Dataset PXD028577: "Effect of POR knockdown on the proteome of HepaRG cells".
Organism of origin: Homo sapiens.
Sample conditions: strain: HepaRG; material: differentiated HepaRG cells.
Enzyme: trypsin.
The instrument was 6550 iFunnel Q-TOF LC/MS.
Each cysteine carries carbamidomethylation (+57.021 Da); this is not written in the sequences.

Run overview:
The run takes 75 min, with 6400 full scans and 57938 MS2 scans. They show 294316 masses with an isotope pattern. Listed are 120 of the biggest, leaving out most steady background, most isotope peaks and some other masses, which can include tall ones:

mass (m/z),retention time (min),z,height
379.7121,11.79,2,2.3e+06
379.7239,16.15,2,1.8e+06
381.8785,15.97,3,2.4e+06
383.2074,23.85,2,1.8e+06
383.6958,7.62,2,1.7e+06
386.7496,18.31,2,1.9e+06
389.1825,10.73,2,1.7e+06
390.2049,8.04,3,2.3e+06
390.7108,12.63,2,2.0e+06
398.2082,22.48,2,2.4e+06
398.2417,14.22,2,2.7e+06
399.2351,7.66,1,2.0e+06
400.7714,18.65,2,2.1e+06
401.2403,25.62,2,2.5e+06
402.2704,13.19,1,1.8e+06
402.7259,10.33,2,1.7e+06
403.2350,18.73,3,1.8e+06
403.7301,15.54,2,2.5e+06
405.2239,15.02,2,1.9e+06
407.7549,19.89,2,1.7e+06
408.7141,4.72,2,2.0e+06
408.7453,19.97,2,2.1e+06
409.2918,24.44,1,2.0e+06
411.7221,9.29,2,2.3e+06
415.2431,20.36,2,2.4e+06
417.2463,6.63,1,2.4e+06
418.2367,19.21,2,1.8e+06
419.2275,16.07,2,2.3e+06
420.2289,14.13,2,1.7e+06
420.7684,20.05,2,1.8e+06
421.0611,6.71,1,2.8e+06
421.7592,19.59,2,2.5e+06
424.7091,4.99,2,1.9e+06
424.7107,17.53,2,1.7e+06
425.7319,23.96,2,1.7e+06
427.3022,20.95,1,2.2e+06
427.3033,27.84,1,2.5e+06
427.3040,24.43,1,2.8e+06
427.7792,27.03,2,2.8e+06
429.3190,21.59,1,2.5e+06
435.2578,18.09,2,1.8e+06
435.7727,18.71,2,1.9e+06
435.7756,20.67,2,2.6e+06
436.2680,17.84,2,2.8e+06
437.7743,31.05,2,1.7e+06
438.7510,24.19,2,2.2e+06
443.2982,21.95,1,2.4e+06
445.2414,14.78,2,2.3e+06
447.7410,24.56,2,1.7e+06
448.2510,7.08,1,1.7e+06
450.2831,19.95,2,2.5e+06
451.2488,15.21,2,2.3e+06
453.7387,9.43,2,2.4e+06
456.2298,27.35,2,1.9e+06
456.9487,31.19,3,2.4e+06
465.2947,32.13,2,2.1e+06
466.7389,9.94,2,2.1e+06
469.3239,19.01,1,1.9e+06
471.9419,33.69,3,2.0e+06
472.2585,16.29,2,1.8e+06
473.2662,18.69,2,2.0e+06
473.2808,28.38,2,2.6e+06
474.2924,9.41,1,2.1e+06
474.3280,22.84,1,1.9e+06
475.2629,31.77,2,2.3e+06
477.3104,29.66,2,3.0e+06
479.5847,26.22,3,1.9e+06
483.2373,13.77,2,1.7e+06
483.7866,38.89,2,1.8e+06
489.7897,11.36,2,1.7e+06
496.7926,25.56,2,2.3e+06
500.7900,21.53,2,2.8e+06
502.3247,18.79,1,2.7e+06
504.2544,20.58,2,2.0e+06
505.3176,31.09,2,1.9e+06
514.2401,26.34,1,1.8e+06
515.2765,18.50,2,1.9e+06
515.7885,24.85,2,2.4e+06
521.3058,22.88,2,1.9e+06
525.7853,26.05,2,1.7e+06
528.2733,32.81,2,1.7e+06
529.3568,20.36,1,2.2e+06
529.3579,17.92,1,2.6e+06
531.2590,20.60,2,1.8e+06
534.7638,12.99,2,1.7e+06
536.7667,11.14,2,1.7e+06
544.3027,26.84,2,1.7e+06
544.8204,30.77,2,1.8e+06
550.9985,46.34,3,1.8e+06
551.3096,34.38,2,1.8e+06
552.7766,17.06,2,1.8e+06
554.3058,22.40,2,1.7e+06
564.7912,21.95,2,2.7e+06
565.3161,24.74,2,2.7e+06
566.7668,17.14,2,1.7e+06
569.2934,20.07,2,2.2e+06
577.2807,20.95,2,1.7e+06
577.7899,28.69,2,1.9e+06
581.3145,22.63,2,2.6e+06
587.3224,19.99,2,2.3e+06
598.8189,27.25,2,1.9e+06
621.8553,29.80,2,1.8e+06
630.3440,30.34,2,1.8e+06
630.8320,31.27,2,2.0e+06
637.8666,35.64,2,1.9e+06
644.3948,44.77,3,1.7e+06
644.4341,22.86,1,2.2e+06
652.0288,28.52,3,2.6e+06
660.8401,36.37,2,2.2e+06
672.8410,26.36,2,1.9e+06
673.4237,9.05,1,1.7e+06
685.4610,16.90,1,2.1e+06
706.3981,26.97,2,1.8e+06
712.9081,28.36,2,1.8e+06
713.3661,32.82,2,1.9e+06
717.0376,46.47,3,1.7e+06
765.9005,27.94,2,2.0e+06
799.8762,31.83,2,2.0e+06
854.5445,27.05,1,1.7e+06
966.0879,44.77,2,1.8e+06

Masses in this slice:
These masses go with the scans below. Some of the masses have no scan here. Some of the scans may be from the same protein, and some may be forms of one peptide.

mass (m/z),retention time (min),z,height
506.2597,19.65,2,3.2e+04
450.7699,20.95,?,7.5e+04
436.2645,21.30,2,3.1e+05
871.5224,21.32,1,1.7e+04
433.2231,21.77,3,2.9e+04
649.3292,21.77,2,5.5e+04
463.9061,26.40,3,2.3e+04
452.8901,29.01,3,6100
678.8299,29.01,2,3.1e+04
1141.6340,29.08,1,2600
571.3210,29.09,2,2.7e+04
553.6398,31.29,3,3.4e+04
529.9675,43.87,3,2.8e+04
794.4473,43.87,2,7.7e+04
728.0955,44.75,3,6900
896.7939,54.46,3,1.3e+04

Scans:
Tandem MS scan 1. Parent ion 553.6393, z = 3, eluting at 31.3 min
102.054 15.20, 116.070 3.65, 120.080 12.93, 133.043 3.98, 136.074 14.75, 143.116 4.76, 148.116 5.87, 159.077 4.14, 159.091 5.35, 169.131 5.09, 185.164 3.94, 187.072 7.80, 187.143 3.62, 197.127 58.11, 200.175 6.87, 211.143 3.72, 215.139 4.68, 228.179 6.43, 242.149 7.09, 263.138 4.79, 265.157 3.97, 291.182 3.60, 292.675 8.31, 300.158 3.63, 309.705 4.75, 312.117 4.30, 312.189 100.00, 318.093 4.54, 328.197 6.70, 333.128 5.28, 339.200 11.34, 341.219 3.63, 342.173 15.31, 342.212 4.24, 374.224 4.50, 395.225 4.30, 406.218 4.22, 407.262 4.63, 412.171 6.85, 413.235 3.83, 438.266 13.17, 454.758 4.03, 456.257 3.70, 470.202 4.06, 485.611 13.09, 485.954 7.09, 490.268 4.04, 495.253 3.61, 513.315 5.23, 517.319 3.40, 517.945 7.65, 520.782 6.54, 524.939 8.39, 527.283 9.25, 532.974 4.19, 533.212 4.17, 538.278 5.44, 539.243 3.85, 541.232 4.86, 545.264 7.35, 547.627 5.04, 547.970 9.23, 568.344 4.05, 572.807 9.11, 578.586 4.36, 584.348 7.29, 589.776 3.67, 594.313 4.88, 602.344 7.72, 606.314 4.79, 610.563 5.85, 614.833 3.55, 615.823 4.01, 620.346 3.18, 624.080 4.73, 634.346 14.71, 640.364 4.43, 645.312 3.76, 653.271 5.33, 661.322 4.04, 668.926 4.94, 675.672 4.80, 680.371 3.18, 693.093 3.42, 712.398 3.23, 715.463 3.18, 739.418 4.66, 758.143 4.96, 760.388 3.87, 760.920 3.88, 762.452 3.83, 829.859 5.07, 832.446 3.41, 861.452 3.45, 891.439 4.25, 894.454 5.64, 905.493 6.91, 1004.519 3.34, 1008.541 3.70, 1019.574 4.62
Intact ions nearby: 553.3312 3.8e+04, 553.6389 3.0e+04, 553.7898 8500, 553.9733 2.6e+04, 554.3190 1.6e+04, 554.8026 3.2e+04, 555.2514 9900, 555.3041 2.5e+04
Annotation:
584.348  y_5
292.675  y_5(2+)
328.197  y_6(2+)
760.388  b_7
891.439  b_8
1004.519  b_9
538.278  b_10(2+)
634.346  b_12-H2O(2+)
547.627  prec-H2O(3+)
547.970  prec-NH3(3+)
Candidate: LLHSPPDMLAPLAQR, probability 0.85

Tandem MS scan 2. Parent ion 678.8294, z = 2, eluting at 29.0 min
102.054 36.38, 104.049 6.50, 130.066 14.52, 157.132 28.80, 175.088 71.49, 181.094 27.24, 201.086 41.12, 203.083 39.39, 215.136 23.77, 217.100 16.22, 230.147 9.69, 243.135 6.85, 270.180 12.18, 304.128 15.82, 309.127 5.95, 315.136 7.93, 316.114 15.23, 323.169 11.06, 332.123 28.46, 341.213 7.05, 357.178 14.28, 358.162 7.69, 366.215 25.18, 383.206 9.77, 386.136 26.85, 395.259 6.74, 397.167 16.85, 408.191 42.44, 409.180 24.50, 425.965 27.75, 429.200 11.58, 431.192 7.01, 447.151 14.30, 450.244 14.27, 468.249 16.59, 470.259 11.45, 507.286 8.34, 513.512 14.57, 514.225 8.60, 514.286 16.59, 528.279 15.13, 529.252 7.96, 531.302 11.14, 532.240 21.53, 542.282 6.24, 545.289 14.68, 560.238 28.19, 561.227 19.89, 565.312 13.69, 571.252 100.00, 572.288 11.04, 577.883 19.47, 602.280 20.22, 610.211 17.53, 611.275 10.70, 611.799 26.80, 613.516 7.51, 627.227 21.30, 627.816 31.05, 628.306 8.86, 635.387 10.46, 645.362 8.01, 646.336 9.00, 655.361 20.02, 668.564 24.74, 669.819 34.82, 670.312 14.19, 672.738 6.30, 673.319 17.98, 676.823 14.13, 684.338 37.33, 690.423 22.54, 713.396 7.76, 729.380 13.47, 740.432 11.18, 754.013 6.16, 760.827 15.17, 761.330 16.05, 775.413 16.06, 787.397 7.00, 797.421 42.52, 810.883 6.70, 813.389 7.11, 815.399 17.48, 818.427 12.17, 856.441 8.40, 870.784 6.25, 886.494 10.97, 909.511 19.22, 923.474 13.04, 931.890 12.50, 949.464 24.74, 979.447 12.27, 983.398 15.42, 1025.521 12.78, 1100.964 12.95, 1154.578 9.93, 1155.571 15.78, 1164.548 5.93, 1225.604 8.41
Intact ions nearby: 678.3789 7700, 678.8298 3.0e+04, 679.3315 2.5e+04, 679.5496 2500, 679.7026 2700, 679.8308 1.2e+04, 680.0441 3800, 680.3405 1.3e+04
Annotation:
408.191  y_3
571.252  y_4
684.338  y_5
797.421  y_6
1025.521  y_8
1154.578  y_9
1225.604  y_10
203.083  b_2
332.123  b_3
447.151  b_4
560.238  b_5
673.319  b_6
949.464  b_8
230.147  y_2-H2O
175.088  a_2
304.128  a_3
532.240  a_5
669.819  prec-H2O(2+)
670.312  prec-NH3(2+)
316.114  int. AED
102.054  Imm-E
Candidate: MAEDLILYCTK, probability 0.99

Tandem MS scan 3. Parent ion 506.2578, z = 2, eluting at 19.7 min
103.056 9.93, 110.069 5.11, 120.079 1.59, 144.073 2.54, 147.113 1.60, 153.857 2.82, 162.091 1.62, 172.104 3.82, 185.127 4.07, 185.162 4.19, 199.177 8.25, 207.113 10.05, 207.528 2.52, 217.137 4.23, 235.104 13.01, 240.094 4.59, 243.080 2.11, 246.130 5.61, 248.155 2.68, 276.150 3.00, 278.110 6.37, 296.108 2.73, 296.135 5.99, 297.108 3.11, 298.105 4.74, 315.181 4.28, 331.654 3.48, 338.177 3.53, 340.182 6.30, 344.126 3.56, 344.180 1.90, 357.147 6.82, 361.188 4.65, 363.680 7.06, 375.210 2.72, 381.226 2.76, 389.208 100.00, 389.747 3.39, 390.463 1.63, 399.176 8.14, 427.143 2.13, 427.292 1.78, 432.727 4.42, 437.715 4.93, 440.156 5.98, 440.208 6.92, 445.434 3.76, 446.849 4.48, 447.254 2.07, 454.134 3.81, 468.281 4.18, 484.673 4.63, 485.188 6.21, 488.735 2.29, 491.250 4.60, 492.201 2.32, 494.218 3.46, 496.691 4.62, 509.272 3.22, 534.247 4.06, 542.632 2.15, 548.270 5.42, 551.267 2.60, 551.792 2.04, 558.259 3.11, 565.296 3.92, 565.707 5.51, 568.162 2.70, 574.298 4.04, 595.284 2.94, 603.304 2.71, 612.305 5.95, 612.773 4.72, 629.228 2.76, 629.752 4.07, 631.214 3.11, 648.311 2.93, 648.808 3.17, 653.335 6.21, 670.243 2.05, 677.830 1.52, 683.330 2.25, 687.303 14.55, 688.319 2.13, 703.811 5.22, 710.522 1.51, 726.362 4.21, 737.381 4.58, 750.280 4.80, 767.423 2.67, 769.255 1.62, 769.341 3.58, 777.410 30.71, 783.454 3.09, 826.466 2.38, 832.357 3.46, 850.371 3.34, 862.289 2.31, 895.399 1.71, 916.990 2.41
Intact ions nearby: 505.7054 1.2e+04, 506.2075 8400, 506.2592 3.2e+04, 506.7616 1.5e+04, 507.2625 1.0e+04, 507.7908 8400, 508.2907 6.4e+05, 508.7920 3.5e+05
Annotation:
147.113  y_1
276.150  y_2
777.410  y_7
389.208  y_7(2+)
432.727  y_8(2+)
235.104  b_2
207.113  a_2
120.079  Imm-F
Candidate: FSPGYAIEK, probability 0.55

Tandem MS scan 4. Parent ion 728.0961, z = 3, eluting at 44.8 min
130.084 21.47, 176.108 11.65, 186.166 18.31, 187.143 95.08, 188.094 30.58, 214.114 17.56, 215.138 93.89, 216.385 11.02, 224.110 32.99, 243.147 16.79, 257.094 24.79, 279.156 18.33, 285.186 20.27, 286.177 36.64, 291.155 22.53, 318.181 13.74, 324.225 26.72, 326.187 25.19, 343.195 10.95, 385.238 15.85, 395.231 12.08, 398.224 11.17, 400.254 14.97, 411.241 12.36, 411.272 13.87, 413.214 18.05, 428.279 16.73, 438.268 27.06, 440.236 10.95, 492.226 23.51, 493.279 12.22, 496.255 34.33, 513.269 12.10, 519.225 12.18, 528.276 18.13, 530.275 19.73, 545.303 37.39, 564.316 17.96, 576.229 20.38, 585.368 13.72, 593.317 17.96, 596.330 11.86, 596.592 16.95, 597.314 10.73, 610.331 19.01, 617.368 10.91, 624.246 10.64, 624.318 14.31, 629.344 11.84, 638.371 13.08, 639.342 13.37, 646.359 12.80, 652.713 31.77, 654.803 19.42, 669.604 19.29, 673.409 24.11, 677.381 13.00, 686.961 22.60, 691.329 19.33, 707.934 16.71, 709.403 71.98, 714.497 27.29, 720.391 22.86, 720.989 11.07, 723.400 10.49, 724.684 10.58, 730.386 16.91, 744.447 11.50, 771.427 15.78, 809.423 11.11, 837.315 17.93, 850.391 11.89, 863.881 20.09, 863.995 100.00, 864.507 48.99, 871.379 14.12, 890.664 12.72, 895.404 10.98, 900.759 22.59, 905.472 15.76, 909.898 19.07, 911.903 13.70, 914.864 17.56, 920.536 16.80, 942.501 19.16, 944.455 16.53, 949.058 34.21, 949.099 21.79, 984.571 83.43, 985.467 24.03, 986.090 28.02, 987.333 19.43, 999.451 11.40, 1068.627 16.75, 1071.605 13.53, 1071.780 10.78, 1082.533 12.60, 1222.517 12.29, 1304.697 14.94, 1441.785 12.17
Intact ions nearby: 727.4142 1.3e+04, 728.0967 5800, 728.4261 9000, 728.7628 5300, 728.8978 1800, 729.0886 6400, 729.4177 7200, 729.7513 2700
Annotation:
942.501  y_8
1304.697  y_11
920.536  y_16(2+)
949.058  y_17(2+)
984.571  y_18(2+)
215.138  b_2
286.177  b_3
343.195  b_4
863.995  b_16(2+)
130.084  y_1-NH3
438.268  b_5-H2O
187.143  a_2
324.225  int. LPL
Candidate: TLAGLPLLVAYKEDEIPVLK, probability 0.90

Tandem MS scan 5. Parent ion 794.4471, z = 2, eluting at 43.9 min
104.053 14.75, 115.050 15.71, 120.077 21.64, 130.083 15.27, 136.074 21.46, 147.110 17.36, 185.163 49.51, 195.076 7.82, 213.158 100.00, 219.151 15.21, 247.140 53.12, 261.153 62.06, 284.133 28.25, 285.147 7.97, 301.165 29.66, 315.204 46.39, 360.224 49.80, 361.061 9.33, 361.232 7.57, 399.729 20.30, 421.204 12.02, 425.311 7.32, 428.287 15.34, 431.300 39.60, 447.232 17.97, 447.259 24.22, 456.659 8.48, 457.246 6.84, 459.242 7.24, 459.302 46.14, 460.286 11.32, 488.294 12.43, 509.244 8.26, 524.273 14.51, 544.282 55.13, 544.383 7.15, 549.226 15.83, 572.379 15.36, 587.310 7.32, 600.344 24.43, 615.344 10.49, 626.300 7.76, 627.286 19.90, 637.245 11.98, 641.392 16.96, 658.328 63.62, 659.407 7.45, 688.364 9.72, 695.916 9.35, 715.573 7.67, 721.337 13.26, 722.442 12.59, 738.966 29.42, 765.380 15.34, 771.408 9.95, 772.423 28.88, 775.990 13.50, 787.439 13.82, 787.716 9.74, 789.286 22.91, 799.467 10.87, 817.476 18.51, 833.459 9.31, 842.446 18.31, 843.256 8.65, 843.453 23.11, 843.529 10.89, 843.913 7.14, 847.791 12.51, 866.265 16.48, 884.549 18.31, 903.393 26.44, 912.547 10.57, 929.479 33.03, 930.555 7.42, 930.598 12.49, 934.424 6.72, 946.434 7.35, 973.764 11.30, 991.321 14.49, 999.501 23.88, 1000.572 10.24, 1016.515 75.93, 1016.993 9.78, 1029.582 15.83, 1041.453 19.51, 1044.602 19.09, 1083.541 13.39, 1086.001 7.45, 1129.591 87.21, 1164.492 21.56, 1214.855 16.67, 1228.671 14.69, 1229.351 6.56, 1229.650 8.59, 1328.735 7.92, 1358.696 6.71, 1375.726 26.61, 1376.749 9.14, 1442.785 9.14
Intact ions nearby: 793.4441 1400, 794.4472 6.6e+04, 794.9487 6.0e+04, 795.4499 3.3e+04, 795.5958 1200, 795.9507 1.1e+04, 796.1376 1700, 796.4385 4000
Annotation:
147.110  y_1
261.153  y_2
447.232  y_3
544.282  y_4
658.328  y_5
771.408  y_6
842.446  y_7
929.479  y_8
1016.515  y_9
1129.591  y_10
1228.671  y_11
1375.726  y_12
688.364  y_12(2+)
213.158  b_2
360.224  b_3
572.379  b_5
659.407  b_6
817.476  b_8
930.555  b_9
1044.602  b_10
130.083  y_1-NH3
1358.696  y_12-NH3
641.392  b_6-H2O
799.467  b_8-H2O
912.547  b_9-H2O
185.163  a_2
544.383  a_5
447.259  int. FVLS
120.077  Imm-F
Candidate: IVFVLSSALNPWNK, probability 0.99

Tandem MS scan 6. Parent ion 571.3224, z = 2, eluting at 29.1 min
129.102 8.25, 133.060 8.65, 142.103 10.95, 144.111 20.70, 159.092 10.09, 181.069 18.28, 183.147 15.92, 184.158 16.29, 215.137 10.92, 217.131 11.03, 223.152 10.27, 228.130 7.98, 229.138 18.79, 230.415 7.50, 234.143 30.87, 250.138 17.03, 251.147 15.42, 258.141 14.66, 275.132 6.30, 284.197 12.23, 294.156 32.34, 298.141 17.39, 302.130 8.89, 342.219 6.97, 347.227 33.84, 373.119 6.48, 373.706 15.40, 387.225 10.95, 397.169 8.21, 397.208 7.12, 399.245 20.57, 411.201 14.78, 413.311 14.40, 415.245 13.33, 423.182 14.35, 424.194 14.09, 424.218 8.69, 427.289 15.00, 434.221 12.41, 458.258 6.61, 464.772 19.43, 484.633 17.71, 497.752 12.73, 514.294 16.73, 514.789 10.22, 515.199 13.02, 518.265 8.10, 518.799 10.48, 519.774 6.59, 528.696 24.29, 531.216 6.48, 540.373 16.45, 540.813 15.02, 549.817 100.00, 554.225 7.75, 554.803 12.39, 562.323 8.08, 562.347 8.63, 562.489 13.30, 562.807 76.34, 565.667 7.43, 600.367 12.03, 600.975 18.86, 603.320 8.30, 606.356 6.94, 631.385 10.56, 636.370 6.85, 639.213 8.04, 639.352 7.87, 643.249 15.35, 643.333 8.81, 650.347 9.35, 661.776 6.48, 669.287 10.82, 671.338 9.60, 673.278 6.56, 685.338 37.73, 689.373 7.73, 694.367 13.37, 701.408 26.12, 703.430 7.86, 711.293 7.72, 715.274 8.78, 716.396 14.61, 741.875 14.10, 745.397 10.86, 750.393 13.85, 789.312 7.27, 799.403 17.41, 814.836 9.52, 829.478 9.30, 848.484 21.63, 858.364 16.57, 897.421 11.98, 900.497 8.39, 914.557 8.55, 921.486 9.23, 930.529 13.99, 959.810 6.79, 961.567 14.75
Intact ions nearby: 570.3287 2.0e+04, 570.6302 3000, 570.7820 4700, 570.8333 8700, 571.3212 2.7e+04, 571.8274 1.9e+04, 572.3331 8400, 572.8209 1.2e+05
Annotation:
234.143  y_2
347.227  y_3
600.367  y_6
701.408  y_7
848.484  y_8
961.567  y_9
181.069  b_1
294.156  b_2
129.102  y_1-H2O
562.807  prec-NH3(2+)
Candidate: (+43.01)-HLFTGPVLSK, probability 0.90

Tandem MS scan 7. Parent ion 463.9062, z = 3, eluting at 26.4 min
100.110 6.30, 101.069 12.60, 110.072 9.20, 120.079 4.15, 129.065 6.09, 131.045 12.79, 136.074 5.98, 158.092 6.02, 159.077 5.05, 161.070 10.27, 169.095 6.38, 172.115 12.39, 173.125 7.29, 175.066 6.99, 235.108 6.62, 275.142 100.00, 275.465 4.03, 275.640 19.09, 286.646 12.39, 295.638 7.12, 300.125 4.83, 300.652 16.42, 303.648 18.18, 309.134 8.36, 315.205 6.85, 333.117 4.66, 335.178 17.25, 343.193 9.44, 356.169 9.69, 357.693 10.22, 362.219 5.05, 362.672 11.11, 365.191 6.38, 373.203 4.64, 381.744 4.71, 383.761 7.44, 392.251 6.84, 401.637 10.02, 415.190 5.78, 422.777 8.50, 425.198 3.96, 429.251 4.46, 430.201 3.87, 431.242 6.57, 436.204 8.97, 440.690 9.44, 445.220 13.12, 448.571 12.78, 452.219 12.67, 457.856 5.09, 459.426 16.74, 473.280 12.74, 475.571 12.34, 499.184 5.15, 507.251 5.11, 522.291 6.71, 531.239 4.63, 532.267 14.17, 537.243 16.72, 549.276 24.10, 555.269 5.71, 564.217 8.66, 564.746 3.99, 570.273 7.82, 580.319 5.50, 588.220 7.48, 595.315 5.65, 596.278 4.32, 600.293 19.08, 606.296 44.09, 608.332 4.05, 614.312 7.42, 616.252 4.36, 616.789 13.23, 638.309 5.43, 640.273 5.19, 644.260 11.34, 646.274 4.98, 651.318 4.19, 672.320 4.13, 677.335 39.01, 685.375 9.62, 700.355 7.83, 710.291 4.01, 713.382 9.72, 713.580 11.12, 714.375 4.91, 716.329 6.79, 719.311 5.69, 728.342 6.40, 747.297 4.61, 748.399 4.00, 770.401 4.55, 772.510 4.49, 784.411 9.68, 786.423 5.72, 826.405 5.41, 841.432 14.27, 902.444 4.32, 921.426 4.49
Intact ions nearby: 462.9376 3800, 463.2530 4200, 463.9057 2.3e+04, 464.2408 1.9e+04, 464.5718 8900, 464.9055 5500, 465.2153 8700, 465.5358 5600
Annotation:
452.219  y_3
549.276  y_4
275.142  y_4(2+)
606.296  y_5
303.648  y_5(2+)
677.335  y_6
356.169  b_3
600.293  b_5
300.652  b_5(2+)
713.382  b_6
784.411  b_7
841.432  b_8
158.092  y_1-NH3
651.318  y_11-NH3(2+)
685.375  a_6
429.251  int. PFIA
110.072  Imm-H
120.079  Imm-F
136.074  Imm-Y
Candidate: AFHPFIAGPYNR, probability 0.99

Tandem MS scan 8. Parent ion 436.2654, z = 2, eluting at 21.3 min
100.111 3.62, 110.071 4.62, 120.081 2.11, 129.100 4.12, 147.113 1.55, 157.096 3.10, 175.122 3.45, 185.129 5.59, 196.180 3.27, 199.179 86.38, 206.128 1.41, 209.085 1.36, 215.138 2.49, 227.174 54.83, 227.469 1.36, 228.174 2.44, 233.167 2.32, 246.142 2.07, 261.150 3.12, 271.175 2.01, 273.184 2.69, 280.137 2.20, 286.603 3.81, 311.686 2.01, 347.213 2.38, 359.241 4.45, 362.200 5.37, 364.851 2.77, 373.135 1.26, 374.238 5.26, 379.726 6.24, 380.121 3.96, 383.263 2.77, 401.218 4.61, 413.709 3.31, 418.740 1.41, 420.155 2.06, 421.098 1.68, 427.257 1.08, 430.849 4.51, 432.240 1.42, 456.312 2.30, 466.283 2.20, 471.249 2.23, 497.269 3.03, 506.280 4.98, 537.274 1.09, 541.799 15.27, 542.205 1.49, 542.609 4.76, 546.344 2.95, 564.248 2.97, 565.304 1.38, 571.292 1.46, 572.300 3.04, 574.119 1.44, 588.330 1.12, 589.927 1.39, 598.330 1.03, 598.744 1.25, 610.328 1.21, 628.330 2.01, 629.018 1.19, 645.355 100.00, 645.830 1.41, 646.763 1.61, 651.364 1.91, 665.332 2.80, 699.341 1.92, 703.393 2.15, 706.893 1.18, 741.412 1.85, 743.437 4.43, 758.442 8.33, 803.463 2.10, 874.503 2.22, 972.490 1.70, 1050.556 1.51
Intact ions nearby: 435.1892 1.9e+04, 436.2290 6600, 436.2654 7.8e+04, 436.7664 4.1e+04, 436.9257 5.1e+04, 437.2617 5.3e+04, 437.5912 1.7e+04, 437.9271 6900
Annotation:
147.113  y_1
374.238  y_3
588.330  y_5
645.355  y_6
758.442  y_7
379.726  y_7(2+)
227.174  b_2
383.263  b_4
129.100  y_1-H2O
471.249  y_4-H2O
628.330  y_6-NH3
741.412  y_7-NH3
199.179  a_2
427.257  prec-H2O(2+)
157.096  int. GV
Candidate: IIGVDINK, probability 0.99

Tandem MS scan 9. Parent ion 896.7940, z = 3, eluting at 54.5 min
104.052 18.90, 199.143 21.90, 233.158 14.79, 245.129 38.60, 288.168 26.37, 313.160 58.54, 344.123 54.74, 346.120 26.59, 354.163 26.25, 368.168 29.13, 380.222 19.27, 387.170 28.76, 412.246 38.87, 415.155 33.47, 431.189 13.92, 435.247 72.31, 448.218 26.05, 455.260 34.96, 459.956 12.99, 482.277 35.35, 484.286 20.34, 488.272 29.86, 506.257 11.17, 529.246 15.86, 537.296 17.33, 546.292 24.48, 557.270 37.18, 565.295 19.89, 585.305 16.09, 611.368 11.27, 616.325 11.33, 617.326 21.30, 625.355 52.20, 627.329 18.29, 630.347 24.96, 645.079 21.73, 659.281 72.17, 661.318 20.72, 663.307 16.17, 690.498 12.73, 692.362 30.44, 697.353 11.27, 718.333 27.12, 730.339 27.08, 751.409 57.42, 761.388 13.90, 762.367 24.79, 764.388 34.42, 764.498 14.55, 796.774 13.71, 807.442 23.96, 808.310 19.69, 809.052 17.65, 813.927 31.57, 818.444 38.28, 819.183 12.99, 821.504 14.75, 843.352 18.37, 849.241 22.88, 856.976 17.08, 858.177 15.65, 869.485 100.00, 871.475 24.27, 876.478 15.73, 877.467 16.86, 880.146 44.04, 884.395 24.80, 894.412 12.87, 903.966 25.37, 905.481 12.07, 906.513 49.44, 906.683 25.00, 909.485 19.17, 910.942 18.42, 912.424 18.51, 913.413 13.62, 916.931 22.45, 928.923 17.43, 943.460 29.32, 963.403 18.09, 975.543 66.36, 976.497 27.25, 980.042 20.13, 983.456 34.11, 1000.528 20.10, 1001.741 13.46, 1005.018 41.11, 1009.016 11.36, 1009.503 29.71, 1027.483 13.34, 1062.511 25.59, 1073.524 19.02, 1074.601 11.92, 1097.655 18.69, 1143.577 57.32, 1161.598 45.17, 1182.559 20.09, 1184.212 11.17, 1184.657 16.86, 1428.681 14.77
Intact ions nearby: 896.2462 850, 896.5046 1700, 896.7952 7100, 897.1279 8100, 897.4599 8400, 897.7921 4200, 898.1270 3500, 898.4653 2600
Annotation:
455.260  y_4
625.355  y_6
869.485  y_8
435.247  y_8(2+)
1000.528  y_9
1184.657  y_11
764.388  y_14(2+)
813.927  y_15(2+)
1005.018  y_18(2+)
1062.511  b_10
1161.598  b_11
537.296  y_5-NH3
1143.577  b_11-H2O
482.277  int. PWVV
104.052  Imm-M
Candidate: SFGTTVSPWVVPMDALMPFAVPNPK, probability 0.90

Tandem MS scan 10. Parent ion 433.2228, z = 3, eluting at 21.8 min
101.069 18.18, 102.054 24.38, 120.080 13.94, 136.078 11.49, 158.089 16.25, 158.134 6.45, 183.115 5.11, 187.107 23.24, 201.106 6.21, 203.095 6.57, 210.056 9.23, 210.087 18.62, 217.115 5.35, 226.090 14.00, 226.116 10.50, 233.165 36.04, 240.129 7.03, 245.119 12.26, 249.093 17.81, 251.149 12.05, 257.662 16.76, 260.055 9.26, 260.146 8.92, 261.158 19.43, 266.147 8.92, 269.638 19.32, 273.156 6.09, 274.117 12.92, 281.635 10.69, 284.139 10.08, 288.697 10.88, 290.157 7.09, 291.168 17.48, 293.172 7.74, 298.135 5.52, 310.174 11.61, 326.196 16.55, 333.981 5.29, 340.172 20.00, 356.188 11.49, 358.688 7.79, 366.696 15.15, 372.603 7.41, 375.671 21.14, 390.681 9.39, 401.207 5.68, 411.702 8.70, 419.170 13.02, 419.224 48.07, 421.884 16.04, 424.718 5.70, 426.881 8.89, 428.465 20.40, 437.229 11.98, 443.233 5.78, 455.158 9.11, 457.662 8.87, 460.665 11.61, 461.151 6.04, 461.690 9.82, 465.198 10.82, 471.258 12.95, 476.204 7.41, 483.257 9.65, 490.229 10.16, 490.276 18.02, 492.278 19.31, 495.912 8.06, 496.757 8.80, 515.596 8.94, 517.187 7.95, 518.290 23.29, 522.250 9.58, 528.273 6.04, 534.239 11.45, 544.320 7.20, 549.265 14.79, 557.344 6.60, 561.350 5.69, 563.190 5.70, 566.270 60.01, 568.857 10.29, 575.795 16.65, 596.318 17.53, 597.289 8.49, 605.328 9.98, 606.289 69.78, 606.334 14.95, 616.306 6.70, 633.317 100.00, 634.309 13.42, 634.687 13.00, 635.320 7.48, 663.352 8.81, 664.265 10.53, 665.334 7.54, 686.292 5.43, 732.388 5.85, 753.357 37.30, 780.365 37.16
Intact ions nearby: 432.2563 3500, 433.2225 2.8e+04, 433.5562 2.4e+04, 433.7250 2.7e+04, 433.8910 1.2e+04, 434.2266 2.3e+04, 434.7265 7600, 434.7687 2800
Annotation:
291.168  y_3
419.224  y_4
518.290  y_5
633.317  y_6
732.388  y_7
366.696  y_7(2+)
251.149  b_2
437.229  b_3
566.270  b_4
665.334  b_5
780.365  b_6
390.681  b_6(2+)
217.115  y_2-NH3
273.156  y_3-H2O
101.069  Imm-Q
102.054  Imm-E
Candidate: HLWEVDVQGSK, probability 0.99

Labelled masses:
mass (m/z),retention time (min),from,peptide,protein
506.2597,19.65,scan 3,FSPGYAIEK (uncertain),"UGT2B4, if the peptide is right"
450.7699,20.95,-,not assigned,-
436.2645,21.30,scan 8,IIGVDINK,ADH5
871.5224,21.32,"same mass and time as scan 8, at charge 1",IIGVDINK,ADH5
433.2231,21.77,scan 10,HLWEVDVQGSK,ASL
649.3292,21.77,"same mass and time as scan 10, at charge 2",HLWEVDVQGSK,ASL
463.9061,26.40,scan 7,AFHPFIAGPYNR,HDLBP
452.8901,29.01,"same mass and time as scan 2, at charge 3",MAEDLILYCTK,ASL
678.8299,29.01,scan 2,MAEDLILYCTK,ASL
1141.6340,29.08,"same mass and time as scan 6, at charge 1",(+43.01)-HLFTGPVLSK,FAH
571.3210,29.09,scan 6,(+43.01)-HLFTGPVLSK,FAH
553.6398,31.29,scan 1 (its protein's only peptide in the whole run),LLHSPPDMLAPLAQR,ADGRG2 (rests on one peptide)
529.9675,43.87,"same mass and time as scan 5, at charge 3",IVFVLSSALNPWNK,HPD
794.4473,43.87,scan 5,IVFVLSSALNPWNK,HPD
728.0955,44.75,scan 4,TLAGLPLLVAYKEDEIPVLK,EIF5B
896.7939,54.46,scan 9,SFGTTVSPWVVPMDALMPFAVPNPK,FAH

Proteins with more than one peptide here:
- Scans 2 and 10: 2 peptides of Argininosuccinate lyase (ASL, P04424). These scans cover residues 33-43 and 256-266 of its 464 residues.
- Scans 6 and 9: 2 peptides of Fumarylacetoacetase (FAH, P16930). These scans cover residues 48-57 and 254-278 of its 419 residues.